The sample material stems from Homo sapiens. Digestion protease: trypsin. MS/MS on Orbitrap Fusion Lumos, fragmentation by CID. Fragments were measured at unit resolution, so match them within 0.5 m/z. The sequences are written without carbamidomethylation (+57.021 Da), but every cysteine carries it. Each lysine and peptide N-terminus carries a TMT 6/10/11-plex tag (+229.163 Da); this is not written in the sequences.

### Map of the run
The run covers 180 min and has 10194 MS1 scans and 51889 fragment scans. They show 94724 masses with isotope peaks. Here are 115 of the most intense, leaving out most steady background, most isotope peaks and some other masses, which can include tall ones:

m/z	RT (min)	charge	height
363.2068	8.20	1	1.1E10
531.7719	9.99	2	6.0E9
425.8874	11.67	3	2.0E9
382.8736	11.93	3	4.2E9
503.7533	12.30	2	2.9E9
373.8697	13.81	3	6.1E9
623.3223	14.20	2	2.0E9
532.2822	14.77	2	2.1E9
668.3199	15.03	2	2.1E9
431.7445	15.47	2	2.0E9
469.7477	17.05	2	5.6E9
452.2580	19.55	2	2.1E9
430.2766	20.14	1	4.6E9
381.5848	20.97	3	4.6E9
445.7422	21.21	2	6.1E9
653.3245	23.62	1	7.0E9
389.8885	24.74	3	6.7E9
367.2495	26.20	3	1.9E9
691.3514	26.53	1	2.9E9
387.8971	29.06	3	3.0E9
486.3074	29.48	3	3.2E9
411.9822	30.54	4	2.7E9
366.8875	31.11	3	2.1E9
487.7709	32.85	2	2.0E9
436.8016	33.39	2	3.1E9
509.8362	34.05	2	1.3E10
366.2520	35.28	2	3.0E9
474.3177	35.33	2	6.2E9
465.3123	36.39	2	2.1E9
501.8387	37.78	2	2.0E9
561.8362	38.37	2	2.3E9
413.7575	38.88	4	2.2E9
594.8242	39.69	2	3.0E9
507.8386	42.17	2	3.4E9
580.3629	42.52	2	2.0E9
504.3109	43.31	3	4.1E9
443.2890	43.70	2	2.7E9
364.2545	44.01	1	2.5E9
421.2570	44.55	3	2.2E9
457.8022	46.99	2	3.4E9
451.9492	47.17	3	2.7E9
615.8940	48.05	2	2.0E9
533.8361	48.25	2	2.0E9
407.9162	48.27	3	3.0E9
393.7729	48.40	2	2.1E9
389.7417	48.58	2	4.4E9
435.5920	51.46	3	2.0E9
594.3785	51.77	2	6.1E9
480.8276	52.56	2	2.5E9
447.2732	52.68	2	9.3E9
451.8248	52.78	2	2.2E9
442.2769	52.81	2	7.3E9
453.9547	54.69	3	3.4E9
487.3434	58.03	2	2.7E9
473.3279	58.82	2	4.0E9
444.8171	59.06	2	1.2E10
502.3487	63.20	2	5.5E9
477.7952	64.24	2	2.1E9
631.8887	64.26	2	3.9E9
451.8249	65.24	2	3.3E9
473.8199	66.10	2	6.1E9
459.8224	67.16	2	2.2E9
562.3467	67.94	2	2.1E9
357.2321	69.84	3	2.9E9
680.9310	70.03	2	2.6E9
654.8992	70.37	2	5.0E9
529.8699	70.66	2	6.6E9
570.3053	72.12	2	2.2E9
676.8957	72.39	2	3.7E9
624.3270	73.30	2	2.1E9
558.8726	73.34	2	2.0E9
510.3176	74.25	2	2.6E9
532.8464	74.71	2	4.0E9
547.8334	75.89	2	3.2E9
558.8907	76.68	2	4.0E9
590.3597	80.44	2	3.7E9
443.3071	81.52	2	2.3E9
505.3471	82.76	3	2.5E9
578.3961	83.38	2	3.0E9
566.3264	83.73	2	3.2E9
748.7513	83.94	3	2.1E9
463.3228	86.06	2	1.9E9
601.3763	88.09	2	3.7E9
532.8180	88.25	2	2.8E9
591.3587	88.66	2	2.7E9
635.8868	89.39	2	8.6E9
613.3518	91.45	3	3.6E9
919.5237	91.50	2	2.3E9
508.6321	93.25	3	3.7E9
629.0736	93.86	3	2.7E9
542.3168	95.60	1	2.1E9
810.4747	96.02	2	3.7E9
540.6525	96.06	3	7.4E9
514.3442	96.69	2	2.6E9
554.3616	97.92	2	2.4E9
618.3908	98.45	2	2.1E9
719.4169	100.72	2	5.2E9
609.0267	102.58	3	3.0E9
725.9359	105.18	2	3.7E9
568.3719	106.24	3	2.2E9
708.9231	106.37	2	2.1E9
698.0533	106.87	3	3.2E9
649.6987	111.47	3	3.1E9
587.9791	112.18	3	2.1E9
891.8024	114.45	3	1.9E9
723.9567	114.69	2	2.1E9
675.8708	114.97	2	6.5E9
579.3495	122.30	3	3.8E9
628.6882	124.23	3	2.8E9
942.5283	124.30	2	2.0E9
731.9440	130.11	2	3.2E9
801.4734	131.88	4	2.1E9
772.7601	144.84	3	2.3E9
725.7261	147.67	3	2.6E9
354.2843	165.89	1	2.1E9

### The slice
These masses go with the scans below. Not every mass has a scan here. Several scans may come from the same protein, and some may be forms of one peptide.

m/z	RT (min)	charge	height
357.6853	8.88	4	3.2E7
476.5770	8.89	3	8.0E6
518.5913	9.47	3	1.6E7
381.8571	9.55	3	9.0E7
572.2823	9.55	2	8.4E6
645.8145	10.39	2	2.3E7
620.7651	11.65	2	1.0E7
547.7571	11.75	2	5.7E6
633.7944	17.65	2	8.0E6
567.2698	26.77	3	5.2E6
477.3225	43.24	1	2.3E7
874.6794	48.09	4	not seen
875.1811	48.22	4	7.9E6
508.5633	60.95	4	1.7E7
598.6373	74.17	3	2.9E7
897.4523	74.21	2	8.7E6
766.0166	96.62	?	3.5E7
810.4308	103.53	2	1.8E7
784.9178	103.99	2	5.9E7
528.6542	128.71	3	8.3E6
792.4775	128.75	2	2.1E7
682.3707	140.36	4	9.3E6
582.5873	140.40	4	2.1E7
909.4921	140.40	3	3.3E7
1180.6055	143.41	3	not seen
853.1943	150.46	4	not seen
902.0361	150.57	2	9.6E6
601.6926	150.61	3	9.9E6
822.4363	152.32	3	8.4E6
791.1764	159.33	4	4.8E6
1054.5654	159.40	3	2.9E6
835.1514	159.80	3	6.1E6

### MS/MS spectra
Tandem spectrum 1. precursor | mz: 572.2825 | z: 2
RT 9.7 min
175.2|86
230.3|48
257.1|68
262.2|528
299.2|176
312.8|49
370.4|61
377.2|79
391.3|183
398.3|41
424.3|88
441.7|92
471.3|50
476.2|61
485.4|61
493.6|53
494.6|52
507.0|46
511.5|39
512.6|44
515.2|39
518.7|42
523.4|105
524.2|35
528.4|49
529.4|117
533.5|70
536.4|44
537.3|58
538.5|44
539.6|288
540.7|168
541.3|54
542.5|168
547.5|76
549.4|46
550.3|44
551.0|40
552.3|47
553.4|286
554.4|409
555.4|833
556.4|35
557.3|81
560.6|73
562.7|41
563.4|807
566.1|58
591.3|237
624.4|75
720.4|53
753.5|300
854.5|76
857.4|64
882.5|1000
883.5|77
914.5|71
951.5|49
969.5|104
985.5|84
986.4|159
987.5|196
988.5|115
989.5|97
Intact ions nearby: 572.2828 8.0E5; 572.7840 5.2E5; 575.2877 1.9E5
Peptide matches: {"GHEAEESR": "99%"}
Source protein: Oxysterol-binding protein 1 (OSBP, P22059)
Marked peaks:
175.2 → y1
262.2 → y2
391.3 → y3
424.3 → b2
553.4 → b3
563.4 → precursor-18^2
591.3 → y5
624.4 → b4
720.4 → y6
753.5 → b5
854.5 → a6
857.4 → y7
882.5 → b6
883.5 → b6 isotope
951.5 → b7-18
969.5 → b7

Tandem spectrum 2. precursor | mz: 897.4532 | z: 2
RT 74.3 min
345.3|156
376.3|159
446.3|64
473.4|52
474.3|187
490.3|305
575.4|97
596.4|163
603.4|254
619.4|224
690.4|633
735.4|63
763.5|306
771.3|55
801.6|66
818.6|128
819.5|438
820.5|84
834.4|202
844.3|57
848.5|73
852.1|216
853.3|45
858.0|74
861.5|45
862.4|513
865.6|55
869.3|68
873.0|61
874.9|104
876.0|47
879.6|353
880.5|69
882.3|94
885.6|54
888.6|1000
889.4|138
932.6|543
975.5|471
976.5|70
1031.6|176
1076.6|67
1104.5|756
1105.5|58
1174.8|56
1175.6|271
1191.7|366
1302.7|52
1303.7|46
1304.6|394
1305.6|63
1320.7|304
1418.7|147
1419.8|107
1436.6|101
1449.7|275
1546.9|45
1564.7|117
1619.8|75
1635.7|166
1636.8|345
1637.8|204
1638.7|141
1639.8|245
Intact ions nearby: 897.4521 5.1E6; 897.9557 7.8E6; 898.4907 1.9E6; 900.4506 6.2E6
Peptide matches: {"DEECVLEAENK": "99%"}
Source protein: B-cell receptor-associated protein 29 (BCAP29, Q9UHQ4)
Marked peaks:
345.3 → b1
376.3 → y1
446.3 → a2
473.4 → y2-17
474.3 → b2
490.3 → y2
575.4 → a3
596.4 → y8^2
603.4 → b3
619.4 → y3
690.4 → y4
735.4 → a4
763.5 → b4
801.6 → y5-18
819.5 → y5
820.5 → y5 isotope
834.4 → a5
844.3 → b5-18
862.4 → b5
888.6 → precursor-18^2
932.6 → y6
975.5 → b6
976.5 → b6 isotope
1031.6 → y7
1076.6 → a7
1104.5 → b7
1105.5 → b7 isotope
1174.8 → y8-17
1175.6 → b8
1191.7 → y8
1302.7 → y9-18
1304.6 → b9
1305.6 → b9 isotope
1320.7 → y9
1418.7 → b10
1419.8 → b10 isotope
1449.7 → y10

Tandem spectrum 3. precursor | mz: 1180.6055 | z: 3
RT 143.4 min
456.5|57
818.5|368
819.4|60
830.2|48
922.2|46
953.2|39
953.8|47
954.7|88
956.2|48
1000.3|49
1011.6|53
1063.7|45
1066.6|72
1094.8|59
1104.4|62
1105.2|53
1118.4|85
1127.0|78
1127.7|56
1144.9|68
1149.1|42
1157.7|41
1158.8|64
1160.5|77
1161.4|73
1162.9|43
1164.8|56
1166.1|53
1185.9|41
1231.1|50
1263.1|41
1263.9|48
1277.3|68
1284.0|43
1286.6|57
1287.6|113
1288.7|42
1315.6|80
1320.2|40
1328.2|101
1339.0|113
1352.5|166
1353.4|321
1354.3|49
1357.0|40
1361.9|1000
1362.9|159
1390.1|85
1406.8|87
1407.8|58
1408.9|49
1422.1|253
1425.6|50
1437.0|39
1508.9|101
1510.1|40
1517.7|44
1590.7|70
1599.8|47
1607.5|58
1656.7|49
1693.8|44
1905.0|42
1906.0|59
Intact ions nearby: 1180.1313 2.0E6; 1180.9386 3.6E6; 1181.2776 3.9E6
Peptide matches: {"MLQTDPTARPTINELLNDEFFTSGYIPAR": "90%"}
Source protein: Serine/threonine-protein kinase PLK1 (PLK1, P53350)
Marked peaks:
818.5 → b5
819.4 → b5 isotope
956.2 → b15^2
1011.6 → y9
1118.4 → b18-18^2
1149.1 → y20^2
1158.8 → y10
1287.6 → y11
1288.7 → y11 isotope
1339.0 → b21^2
1361.9 → y24^2

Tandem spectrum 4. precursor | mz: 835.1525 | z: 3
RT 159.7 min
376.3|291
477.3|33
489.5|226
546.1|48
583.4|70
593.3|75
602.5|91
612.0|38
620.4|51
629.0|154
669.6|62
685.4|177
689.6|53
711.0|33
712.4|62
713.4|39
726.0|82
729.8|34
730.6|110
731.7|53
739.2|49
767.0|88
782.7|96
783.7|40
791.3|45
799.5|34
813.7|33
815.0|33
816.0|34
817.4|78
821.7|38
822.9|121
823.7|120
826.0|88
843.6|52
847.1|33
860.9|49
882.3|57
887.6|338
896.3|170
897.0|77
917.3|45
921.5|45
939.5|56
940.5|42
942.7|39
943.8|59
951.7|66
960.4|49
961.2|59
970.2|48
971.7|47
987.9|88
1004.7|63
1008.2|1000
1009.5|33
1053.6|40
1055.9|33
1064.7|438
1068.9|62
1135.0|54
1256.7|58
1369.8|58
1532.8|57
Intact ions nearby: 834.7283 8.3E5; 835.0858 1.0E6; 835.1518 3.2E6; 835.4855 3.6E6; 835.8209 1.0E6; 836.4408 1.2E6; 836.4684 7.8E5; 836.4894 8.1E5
Peptide matches: {"LENDLEELALYQIQLLK": "99%"}
Source protein: Bifunctional coenzyme A synthase (COASY, Q13057)
Marked peaks:
376.3 → y1
489.5 → y2
593.3 → b8^2
602.5 → y3
629.0 → b9^2
685.4 → b10^2
730.6 → y4
731.7 → y4 isotope
767.0 → b11^2
843.6 → y5
887.6 → b13^2
971.7 → y6
1008.2 → b15^2
1064.7 → b16^2
1256.7 → b9
1369.8 → b10
1532.8 → b11

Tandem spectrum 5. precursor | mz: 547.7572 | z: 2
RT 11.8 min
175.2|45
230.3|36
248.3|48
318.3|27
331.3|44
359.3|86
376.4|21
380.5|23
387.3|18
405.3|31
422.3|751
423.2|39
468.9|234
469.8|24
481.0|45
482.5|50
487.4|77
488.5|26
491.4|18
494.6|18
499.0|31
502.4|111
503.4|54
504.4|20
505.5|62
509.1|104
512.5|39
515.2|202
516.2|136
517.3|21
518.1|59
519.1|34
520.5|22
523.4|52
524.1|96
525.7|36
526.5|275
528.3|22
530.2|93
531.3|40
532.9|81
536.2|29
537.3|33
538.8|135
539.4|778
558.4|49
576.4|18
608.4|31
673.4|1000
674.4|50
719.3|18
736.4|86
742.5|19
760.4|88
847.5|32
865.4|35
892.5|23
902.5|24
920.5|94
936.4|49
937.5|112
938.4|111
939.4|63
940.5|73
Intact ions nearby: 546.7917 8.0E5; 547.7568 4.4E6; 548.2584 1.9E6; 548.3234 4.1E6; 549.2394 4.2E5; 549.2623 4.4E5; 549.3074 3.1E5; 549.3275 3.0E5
Peptide matches: {"EQADSCR": "99%"}
Source protein: Tripartite motif-containing protein 14 (TRIM14, Q14142)
Marked peaks:
175.2 → y1
318.3 → y2-17
331.3 → a1
359.3 → b1
405.3 → y3-17
422.3 → y3
423.2 → y3 isotope
487.4 → b2
488.5 → b2 isotope
537.3 → y4
538.8 → precursor-18^2
558.4 → b3
608.4 → y5
673.4 → b4
674.4 → b4 isotope
719.3 → y6-17
736.4 → y6
742.5 → b5-18
760.4 → b5
892.5 → a6
902.5 → b6-18
920.5 → b6

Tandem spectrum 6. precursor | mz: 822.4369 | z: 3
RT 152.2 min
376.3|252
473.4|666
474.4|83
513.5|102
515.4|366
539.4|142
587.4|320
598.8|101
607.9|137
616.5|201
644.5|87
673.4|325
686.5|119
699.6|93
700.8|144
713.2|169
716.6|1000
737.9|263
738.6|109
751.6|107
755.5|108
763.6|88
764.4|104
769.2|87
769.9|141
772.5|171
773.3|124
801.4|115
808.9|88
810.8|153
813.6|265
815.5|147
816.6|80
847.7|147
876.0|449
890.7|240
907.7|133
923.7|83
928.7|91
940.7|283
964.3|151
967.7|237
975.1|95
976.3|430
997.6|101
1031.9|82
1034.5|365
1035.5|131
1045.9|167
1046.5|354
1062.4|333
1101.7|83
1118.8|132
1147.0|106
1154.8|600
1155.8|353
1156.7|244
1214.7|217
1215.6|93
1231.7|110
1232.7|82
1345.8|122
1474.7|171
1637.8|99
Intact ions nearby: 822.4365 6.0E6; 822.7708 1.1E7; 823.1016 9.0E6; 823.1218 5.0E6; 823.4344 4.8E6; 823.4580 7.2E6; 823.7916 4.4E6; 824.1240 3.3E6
Peptide matches: not identified

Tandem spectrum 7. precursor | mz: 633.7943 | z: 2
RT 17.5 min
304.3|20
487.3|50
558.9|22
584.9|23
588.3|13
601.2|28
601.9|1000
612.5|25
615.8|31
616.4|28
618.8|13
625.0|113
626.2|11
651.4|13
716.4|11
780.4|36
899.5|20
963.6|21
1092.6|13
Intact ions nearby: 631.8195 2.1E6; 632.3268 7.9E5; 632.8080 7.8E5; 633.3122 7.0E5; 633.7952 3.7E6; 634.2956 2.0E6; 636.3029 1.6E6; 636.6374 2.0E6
Peptide matches: {"AADEAM[Oxidation]EER": "90%"}
Source protein: tRNA (guanine(26)-N(2))-dimethyltransferase (TRMT1, Q9NXH9)
Marked peaks:
304.3 → y2
487.3 → b3
616.4 → b4
625.0 → precursor-18^2
651.4 → y5
780.4 → y6
963.6 → b7
1092.6 → b8

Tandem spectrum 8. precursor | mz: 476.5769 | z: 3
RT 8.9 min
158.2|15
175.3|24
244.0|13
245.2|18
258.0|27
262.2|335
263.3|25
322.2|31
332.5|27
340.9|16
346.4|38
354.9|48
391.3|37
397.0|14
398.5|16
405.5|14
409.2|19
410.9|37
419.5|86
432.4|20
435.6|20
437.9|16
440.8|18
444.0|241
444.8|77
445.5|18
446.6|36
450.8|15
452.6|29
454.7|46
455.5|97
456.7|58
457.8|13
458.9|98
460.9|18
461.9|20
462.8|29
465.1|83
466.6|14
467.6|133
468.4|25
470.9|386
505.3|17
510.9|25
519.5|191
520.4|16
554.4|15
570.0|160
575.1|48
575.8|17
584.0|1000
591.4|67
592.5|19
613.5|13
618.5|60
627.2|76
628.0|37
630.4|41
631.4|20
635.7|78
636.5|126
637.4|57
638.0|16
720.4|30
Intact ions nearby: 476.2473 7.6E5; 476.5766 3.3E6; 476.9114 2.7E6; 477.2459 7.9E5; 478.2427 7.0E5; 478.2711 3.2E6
Against scan 1, the neutral mass is about 284.16 Da heavier. The peaks in common include that scan's y1, y2, y3, y5 and y6.
Peptide matches: {"QRGHEAEESR": "99%"}
Source protein: Oxysterol-binding protein 1 (OSBP, P22059)
Marked peaks:
175.3 → y1
262.2 → y2
391.3 → y3
419.5 → b5^2
454.7 → b6^2
470.9 → precursor-18^3
519.5 → b7^2
584.0 → b8^2
591.4 → y5
592.5 → y5 isotope
720.4 → y6

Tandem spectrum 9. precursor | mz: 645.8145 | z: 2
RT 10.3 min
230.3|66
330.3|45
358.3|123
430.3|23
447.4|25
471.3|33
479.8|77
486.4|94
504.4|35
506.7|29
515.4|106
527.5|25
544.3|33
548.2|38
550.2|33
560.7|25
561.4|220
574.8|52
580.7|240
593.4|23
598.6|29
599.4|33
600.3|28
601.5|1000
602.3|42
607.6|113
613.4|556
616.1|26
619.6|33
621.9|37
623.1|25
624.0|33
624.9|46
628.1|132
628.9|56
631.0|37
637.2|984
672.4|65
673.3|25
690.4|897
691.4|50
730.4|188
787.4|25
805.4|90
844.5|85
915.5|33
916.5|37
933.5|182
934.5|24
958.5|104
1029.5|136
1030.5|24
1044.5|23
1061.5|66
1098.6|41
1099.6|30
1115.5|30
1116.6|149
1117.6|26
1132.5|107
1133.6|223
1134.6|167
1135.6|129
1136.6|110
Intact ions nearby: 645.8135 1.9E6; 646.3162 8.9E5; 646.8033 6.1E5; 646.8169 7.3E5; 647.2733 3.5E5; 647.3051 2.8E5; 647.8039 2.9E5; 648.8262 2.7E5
Peptide matches: {"QQDENNASR": "99%"}
Source protein: Serine/threonine-protein kinase 26 (STK26, Q9P289)
Marked peaks:
330.3 → a1
358.3 → b1
430.3 → y4-17
447.4 → y4
486.4 → b2
544.3 → y5-17
561.4 → y5
601.5 → b3
602.3 → b3 isotope
637.2 → precursor-18^2
672.4 → y6-18
690.4 → y6
691.4 → y6 isotope
730.4 → b4
787.4 → y7-18
805.4 → y7
844.5 → b5
915.5 → y8-18
916.5 → y8-17
933.5 → y8
934.5 → y8 isotope
958.5 → b6
1029.5 → b7
1030.5 → b7 isotope
1098.6 → b8-18
1116.6 → b8
1117.6 → b8 isotope

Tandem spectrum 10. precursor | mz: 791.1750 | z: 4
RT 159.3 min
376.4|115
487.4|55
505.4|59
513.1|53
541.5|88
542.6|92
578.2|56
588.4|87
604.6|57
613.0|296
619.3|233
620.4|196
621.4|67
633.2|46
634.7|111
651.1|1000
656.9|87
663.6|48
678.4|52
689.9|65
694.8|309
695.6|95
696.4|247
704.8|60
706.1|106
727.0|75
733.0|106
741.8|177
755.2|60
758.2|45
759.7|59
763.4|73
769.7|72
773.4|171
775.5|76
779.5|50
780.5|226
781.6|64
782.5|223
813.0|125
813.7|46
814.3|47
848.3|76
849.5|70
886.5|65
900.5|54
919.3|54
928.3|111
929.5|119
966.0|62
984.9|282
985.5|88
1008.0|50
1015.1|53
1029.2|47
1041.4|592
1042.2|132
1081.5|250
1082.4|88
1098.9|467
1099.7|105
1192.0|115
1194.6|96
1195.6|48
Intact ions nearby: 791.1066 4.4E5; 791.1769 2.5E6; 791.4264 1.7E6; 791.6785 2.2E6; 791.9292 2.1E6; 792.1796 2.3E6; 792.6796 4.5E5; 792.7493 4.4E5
Peptide matches: {"IVPDEIEEIKETLIDWCDEK": "99%"}
Source protein: Gephyrin (GPHN, Q9NQX3)
Marked peaks:
376.4 → y1
487.4 → y2-18
505.4 → y2
541.5 → y6^2
620.4 → y3
621.4 → y3 isotope
763.4 → y4-17
780.5 → y4
781.6 → y4 isotope
813.0 → b10^2
928.3 → b12^2
984.9 → b13^2
1041.4 → b14^2
1081.5 → y6
1082.4 → y6 isotope
1098.9 → b15^2
1192.0 → b16^2
1194.6 → y7
1195.6 → y7 isotope

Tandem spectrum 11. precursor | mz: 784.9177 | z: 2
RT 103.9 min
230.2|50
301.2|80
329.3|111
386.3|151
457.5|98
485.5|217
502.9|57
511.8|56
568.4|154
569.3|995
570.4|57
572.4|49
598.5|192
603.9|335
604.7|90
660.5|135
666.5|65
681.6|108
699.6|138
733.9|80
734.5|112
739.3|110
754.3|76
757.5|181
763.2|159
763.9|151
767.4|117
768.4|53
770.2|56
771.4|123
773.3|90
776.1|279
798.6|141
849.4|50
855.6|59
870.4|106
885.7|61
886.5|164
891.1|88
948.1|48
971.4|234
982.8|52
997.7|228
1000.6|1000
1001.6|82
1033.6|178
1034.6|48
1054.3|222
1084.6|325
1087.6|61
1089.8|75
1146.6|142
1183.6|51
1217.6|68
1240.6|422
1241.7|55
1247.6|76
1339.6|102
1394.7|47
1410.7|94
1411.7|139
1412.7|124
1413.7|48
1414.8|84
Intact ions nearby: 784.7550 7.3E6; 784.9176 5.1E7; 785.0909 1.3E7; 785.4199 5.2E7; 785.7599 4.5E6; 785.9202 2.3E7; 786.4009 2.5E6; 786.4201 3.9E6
Peptide matches: {"VGVLTVSDSCFR": "99%"}
Source protein: Gephyrin (GPHN, Q9NQX3)
Marked peaks:
301.2 → a1
329.3 → b1
386.3 → b2
457.5 → a3
485.5 → b3
569.3 → y4
598.5 → b4
681.6 → b5-18
699.6 → b5
754.3 → y6-17
771.4 → y6
776.1 → precursor-18^2
798.6 → b6
870.4 → y7
885.7 → b7
971.4 → y8
982.8 → b8-18
1000.6 → b8
1001.6 → b8 isotope
1084.6 → y9
1087.6 → b9
1183.6 → y10
1240.6 → y11
1241.7 → y11 isotope
1247.6 → b10
1394.7 → b11

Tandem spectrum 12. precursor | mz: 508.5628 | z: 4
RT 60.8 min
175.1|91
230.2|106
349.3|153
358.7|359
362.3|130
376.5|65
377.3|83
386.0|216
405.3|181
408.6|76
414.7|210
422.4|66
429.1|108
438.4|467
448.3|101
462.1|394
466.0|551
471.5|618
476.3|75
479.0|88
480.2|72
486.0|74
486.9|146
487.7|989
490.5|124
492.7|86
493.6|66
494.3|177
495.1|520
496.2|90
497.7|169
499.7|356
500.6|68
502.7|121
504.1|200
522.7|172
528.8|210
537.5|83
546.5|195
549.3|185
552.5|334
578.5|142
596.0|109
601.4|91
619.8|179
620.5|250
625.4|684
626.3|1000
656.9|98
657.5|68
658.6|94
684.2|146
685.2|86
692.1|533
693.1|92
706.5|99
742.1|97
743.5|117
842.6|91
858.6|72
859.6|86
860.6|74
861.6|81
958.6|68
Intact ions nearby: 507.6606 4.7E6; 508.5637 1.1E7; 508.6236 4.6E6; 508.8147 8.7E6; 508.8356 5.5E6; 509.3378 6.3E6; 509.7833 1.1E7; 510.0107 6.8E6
Peptide matches: {"KEKPAAVATAMAR": "99%"}
Source protein: Fanconi anemia group I protein (FANCI, Q9NVI1)
Marked peaks:
175.1 → y1
358.7 → b2^2
377.3 → y3
422.4 → y9-18^2
438.4 → b6^3
448.3 → y4
471.5 → b7^3
495.1 → b8^3
537.5 → b3^2
549.3 → y5
552.5 → b10^3
620.5 → y6
656.9 → b6^2
658.6 → y11^2
706.5 → b7^2
742.1 → b8^2
861.6 → y9
958.6 → y10

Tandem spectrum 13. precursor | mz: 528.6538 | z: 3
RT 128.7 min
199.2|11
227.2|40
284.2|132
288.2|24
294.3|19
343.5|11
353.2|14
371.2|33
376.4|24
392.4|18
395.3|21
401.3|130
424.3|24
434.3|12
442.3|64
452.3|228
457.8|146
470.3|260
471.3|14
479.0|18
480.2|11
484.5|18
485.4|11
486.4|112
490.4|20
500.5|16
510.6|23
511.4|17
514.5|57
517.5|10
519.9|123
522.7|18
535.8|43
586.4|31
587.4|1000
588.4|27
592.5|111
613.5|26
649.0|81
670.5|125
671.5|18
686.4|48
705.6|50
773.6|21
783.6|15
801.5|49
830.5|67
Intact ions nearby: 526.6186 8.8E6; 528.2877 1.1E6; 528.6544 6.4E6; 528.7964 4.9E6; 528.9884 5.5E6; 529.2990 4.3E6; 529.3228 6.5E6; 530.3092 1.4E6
Peptide matches: {"MGPSGAALGVLILR": "90%"}
Source protein: Serine/threonine-protein kinase 11-interacting protein (STK11IP, Q8N1F8)
Marked peaks:
288.2 → y2
401.3 → y3
457.8 → b8^2
486.4 → b9^2
514.5 → y4
592.5 → b11^2
613.5 → y5
649.0 → b12^2
670.5 → y6
671.5 → y6 isotope
705.6 → b13^2
783.6 → y7
801.5 → b7

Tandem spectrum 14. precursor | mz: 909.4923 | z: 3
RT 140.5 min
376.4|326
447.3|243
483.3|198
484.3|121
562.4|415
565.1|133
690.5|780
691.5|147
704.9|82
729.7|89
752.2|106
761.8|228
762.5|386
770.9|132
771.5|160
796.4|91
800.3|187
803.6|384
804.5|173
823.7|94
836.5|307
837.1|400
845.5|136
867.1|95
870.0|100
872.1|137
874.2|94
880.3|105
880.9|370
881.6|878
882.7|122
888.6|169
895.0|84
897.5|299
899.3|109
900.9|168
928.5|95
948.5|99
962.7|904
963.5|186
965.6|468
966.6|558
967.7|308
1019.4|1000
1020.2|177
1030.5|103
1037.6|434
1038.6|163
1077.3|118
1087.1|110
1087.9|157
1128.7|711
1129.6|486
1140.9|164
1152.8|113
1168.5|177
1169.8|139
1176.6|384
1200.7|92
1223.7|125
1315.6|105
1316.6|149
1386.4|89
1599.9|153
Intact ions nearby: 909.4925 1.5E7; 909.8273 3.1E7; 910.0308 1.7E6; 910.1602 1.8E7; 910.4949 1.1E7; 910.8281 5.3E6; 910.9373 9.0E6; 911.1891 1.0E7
Peptide matches: {"LPLQANVYPMTTMAYIQDAK": "99%"}
Source protein: Alpha-mannosidase 2 (MAN2A1, Q16706)
Marked peaks:
376.4 → y1
447.3 → y2
562.4 → y3
690.5 → y4
691.5 → y4 isotope
729.7 → b11^2
800.3 → y12^2
803.6 → y5
804.5 → y5 isotope
836.5 → b13-18^2
845.5 → b13^2
872.1 → b14-18^2
880.9 → b14^2
881.6 → y13^2
962.7 → b15^2
965.6 → b7
966.6 → y6
967.7 → y6 isotope
1019.4 → b16^2
1037.6 → y7
1038.6 → y7 isotope
1087.9 → y17^2
1128.7 → b8
1129.6 → b8 isotope
1140.9 → b18^2
1176.6 → b19^2

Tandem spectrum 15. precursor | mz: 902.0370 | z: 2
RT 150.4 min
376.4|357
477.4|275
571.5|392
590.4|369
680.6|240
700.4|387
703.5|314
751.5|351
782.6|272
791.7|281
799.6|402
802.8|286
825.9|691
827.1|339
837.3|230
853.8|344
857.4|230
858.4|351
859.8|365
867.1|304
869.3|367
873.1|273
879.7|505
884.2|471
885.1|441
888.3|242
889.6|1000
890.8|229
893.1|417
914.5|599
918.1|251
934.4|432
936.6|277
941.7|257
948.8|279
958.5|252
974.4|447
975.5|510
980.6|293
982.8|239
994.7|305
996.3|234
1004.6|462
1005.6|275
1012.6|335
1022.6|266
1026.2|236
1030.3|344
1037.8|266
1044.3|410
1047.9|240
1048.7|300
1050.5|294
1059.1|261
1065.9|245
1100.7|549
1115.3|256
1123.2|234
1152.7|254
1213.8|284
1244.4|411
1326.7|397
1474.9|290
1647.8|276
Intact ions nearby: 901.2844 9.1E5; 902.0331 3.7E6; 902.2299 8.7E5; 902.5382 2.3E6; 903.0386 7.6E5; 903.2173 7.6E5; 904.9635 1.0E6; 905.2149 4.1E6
Peptide matches: {"VLEEVDWLITK": "99%"}
Source protein: Fanconi anemia group I protein (FANCI, Q9NVI1)
Marked peaks:
376.4 → y1
477.4 → y2
571.5 → b3
590.4 → y3
700.4 → b4
703.5 → y4
799.6 → b5
889.6 → y5
893.1 → precursor-18^2
914.5 → b6
1004.6 → y6
1005.6 → y6 isotope
1100.7 → b7
1213.8 → b8
1326.7 → b9
1474.9 → y10

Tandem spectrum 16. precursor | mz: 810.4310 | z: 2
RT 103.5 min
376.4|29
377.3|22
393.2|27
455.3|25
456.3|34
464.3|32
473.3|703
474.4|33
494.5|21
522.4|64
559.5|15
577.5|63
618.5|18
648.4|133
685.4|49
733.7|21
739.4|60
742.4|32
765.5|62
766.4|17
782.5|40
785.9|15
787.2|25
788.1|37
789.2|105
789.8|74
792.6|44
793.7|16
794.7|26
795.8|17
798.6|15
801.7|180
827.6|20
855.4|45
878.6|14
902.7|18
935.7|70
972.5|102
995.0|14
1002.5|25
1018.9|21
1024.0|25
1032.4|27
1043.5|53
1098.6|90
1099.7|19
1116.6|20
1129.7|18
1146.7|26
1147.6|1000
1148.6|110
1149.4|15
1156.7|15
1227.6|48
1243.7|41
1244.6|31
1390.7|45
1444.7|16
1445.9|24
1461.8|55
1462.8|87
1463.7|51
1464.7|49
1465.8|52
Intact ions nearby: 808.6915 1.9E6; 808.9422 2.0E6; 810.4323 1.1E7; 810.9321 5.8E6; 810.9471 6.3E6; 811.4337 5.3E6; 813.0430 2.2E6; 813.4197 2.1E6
Peptide matches: {"FSIAPSSLDPSNR": "99%"}
Source protein: Serine/threonine-protein kinase PLK1 (PLK1, P53350)
Marked peaks:
377.3 → b1
455.3 → y4-18
456.3 → y4-17
464.3 → b2
473.3 → y4
474.4 → y4 isotope
522.4 → y10^2
577.5 → b3
648.4 → b4
801.7 → precursor-18^2
972.5 → y9
1043.5 → y10
1129.7 → b9-18
1147.6 → b9
1148.6 → b9 isotope
1243.7 → y12
1445.9 → b12

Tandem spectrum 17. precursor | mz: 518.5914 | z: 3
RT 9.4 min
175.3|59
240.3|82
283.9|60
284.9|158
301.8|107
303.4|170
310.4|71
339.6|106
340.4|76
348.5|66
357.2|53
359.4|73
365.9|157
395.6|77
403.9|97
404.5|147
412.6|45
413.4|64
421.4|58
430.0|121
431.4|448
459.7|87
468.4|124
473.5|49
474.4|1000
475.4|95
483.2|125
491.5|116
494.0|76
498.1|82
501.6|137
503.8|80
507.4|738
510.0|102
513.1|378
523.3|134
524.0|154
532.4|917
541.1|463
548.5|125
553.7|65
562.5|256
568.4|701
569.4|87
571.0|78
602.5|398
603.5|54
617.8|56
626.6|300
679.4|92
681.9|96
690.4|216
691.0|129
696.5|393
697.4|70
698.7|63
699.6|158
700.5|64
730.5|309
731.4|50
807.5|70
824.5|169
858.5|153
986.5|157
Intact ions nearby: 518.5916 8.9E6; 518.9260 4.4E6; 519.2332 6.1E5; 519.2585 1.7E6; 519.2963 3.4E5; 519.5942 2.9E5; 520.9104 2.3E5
Peptide matches: {"EDQQQQHQQR": "99%"}
Source protein: Double-strand-break repair protein rad21 homolog (RAD21, O60216)
Marked peaks:
175.3 → y1
284.9 → y4^2
303.4 → y2
359.4 → b1
430.0 → b5^2
431.4 → y3
474.4 → b2
475.4 → b2 isotope
494.0 → b6^2
513.1 → precursor-18^3
541.1 → y8^2
562.5 → b7^2
568.4 → y4
569.4 → y4 isotope
602.5 → b3
603.5 → b3 isotope
626.6 → b8^2
690.4 → b9^2
696.5 → y5
697.4 → y5 isotope
730.5 → b4
731.4 → b4 isotope
807.5 → y6-17
824.5 → y6
858.5 → b5
986.5 → b6

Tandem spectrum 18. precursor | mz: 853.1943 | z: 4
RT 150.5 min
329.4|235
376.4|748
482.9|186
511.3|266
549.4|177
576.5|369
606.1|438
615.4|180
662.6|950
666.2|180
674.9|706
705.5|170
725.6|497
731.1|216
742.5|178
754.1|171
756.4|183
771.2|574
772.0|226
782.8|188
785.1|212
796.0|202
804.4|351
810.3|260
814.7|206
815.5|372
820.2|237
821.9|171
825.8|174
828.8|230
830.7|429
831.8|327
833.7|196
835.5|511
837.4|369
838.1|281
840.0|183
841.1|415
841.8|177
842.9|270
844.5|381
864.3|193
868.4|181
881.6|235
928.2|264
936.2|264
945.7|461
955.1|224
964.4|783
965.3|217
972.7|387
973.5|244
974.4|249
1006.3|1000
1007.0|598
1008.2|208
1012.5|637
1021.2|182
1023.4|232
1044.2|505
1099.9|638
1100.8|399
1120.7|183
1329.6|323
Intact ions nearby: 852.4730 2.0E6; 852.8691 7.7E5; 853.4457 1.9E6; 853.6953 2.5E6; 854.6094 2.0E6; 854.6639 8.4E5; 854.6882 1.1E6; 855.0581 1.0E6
Peptide matches: {"VPGITIATDIICGFPGETDQDFQETVK": "90%"}
Source protein: Threonylcarbamoyladenosine tRNA methylthiotransferase (CDKAL1, Q5VV42)
Marked peaks:
329.4 → b1
376.4 → y1
576.5 → y3
705.5 → y4
771.2 → b13^2
785.1 → y11^2
810.3 → b6
833.7 → y5
835.5 → b14-18^2
844.5 → b14^2
881.6 → b7
955.1 → y15-18^2
964.4 → y15^2
1044.2 → y16^2

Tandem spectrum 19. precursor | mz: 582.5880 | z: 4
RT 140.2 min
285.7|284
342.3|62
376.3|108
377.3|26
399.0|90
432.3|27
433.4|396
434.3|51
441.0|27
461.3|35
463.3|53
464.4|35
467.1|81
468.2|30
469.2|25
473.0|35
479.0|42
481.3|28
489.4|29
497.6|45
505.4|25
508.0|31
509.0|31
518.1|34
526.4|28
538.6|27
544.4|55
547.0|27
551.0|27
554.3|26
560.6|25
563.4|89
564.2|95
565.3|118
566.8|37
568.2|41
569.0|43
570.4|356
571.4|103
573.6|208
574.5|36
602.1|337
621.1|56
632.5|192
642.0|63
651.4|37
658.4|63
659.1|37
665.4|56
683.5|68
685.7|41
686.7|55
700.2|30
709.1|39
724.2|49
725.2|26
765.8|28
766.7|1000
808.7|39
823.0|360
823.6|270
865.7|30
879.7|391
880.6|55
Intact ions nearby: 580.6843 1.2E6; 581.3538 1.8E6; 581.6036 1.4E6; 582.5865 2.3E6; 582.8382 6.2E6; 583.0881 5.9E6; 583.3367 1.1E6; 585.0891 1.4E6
Peptide matches: {"RPFGVAVMDITDIIHGK": "99%"}
Source protein: Dedicator of cytokinesis protein 5 (DOCK5, Q9H7D0)
Marked peaks:
285.7 → y3^2
376.3 → y1
377.3 → y1 isotope
399.0 → y5^2
433.4 → y2
434.3 → y2 isotope
563.4 → y8^2
570.4 → y3
571.4 → y3 isotope
602.1 → b9^2
632.5 → b15^3
683.5 → y4
766.7 → b12^2
823.0 → b13^2
879.7 → b14^2

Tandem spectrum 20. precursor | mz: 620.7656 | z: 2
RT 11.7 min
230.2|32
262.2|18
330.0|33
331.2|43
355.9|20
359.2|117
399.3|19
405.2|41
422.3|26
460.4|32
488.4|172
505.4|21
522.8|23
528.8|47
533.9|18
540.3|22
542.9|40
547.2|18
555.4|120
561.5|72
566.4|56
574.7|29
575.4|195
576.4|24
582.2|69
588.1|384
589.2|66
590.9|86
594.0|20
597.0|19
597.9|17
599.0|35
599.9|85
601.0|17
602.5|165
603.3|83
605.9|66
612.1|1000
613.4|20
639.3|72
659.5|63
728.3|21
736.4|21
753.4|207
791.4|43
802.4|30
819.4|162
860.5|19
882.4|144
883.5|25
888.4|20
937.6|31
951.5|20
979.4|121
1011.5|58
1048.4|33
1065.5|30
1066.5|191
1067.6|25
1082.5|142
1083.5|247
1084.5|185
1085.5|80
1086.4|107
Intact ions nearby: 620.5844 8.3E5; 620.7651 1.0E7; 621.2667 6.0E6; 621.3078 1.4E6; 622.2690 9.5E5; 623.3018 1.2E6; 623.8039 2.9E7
Peptide matches: {"EENGCCSR": "99%"}
Source protein: N-alpha-acetyltransferase 38, NatC auxiliary subunit (NAA38, Q9BRA0)
Marked peaks:
262.2 → y2
331.2 → a1
359.2 → b1
405.2 → y3-17
422.3 → y3
460.4 → a2
488.4 → b2
602.5 → b3
612.1 → precursor-18^2
639.3 → y5
659.5 → b4
753.4 → y6
791.4 → a5
802.4 → b5-17
819.4 → b5
882.4 → y7
883.5 → y7 isotope
951.5 → a6
979.4 → b6
1048.4 → b7-18
1066.5 → b7
1067.6 → b7 isotope

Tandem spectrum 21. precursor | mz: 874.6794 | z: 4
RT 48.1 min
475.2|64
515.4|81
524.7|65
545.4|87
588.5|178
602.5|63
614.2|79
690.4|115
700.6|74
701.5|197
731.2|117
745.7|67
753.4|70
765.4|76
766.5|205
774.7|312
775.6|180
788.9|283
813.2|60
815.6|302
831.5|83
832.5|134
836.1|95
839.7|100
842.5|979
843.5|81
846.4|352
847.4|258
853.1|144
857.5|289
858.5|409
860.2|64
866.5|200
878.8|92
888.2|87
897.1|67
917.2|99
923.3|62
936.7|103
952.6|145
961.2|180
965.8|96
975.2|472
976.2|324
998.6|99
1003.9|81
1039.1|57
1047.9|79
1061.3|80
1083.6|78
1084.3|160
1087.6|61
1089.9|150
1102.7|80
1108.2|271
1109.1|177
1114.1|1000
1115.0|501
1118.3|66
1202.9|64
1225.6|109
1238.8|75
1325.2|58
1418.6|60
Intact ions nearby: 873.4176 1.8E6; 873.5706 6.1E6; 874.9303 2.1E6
Peptide matches: {"NEEEDQKEDEEDQNEEKGEAGK": "99%"}
Source protein: High mobility group nucleosome-binding domain-containing protein 5 (HMGN5, P82970)
Marked peaks:
602.5 → b3
690.4 → y5
731.2 → b8^2 or b4
774.7 → y10^2
846.4 → b5
853.1 → b10^2
961.2 → y13^2
965.8 → y19^3 or b12-18^2
975.2 → b12^2
1039.1 → b13^2

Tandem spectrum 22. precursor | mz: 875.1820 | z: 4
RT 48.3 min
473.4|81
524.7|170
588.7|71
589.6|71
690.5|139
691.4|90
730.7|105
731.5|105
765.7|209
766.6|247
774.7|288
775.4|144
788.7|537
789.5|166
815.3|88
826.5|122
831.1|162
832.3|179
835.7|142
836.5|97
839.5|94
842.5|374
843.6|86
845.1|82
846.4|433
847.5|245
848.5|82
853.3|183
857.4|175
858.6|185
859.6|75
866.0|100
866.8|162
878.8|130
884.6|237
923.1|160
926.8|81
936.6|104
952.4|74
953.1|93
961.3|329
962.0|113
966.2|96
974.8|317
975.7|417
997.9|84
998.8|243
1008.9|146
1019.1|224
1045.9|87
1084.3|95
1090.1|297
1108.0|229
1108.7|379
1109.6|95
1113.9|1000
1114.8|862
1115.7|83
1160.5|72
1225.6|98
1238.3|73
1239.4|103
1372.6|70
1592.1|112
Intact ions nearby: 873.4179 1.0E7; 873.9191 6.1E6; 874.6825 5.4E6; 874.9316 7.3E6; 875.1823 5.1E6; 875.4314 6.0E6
Peptide matches: {"NEEEDQKEDEEDQNEEKGEAGK with an M+2 precursor": "95%"}
Source protein: High mobility group nucleosome-binding domain-containing protein 5 (HMGN5, P82970)
Marked peaks:
473.4 → b2
588.7 → y7^2
690.5 → y5
731.5 → b4
774.7 → y10^2
788.7 → b9^2
832.3 → y11^2
846.4 → b5
847.5 → b5 isotope
961.3 → y13^2
974.8 → b12^2
1160.5 → b15^2

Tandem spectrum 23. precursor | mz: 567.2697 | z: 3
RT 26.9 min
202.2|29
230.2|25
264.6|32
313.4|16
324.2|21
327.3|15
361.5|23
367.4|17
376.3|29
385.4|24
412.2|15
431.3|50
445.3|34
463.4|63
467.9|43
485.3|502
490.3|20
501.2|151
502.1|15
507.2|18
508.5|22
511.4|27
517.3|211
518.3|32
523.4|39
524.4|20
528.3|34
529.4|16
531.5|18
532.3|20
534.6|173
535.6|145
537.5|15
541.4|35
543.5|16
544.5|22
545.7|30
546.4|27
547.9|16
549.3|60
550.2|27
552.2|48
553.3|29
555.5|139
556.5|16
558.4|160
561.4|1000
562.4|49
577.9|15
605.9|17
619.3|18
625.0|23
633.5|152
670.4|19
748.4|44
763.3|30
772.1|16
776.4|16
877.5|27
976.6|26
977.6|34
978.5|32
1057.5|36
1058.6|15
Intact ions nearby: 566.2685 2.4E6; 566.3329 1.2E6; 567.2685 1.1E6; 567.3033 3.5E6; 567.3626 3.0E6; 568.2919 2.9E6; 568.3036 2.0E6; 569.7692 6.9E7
Peptide matches: {"GSGPPPTEEEEGER": "99%"}
Source protein: Zinc finger CCCH domain-containing protein 4 (ZC3H4, Q9UPT8)
Marked peaks:
431.3 → b3
528.3 → b4
541.4 → b9^2
561.4 → precursor-18^3
748.4 → y6
877.5 → y7
1057.5 → y9-18
1058.6 → y9-18 isotope

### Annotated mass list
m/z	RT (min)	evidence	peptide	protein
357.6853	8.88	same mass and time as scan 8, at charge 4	QRGHEAEESR	OSBP
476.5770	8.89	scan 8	QRGHEAEESR	OSBP
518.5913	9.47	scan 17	EDQQQQHQQR	RAD21
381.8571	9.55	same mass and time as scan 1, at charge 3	GHEAEESR	OSBP
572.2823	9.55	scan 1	GHEAEESR	OSBP
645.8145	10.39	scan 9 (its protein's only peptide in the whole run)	QQDENNASR	STK26 (rests on one peptide)
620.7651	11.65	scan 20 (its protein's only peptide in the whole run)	EENGCCSR	NAA38 (rests on one peptide)
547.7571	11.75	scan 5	EQADSCR	TRIM14
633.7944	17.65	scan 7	AADEAM[Oxidation]EER	TRMT1
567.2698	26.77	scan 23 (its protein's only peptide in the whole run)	GSGPPPTEEEEGER	ZC3H4 (rests on one peptide)
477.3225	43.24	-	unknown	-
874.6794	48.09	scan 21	NEEEDQKEDEEDQNEEKGEAGK	HMGN5
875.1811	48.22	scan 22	NEEEDQKEDEEDQNEEKGEAGK with an M+2 precursor	HMGN5
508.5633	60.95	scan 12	KEKPAAVATAMAR	FANCI
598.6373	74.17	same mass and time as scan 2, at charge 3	DEECVLEAENK	BCAP29
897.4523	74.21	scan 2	DEECVLEAENK	BCAP29
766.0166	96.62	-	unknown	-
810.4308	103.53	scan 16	FSIAPSSLDPSNR	PLK1
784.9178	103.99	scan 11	VGVLTVSDSCFR	GPHN
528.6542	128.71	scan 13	MGPSGAALGVLILR	STK11IP
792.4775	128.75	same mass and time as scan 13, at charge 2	MGPSGAALGVLILR	STK11IP
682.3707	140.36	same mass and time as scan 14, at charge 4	LPLQANVYPMTTMAYIQDAK	MAN2A1
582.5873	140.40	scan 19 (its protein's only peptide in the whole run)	RPFGVAVMDITDIIHGK	DOCK5 (rests on one peptide)
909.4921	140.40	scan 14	LPLQANVYPMTTMAYIQDAK	MAN2A1
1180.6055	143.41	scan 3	MLQTDPTARPTINELLNDEFFTSGYIPAR	PLK1
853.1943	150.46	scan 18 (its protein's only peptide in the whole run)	VPGITIATDIICGFPGETDQDFQETVK	CDKAL1 (rests on one peptide)
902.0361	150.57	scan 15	VLEEVDWLITK	FANCI
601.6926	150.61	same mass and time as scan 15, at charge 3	VLEEVDWLITK	FANCI
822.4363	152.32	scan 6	unknown	-
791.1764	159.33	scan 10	IVPDEIEEIKETLIDWCDEK	GPHN
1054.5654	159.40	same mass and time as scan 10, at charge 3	IVPDEIEEIKETLIDWCDEK	GPHN
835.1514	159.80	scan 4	LENDLEELALYQIQLLK	COASY

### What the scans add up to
- Scans 1 and 8: 2 peptides of Oxysterol-binding protein 1 (OSBP, P22059). These scans cover residues 668-677 of its 807 residues.
- Scans 3 and 16: 2 peptides of Serine/threonine-protein kinase PLK1 (PLK1, P53350). These scans cover residues 285-313 and 325-337 of its 603 residues.
- Scans 10 and 11: 2 peptides of Gephyrin (GPHN, Q9NQX3). These scans cover residues 17-28 and 58-77 of its 736 residues.
- Scans 12 and 15: 2 peptides of Fanconi anemia group I protein (FANCI, Q9NVI1). These scans cover residues 1095-1105 and 1230-1242 of its 1328 residues.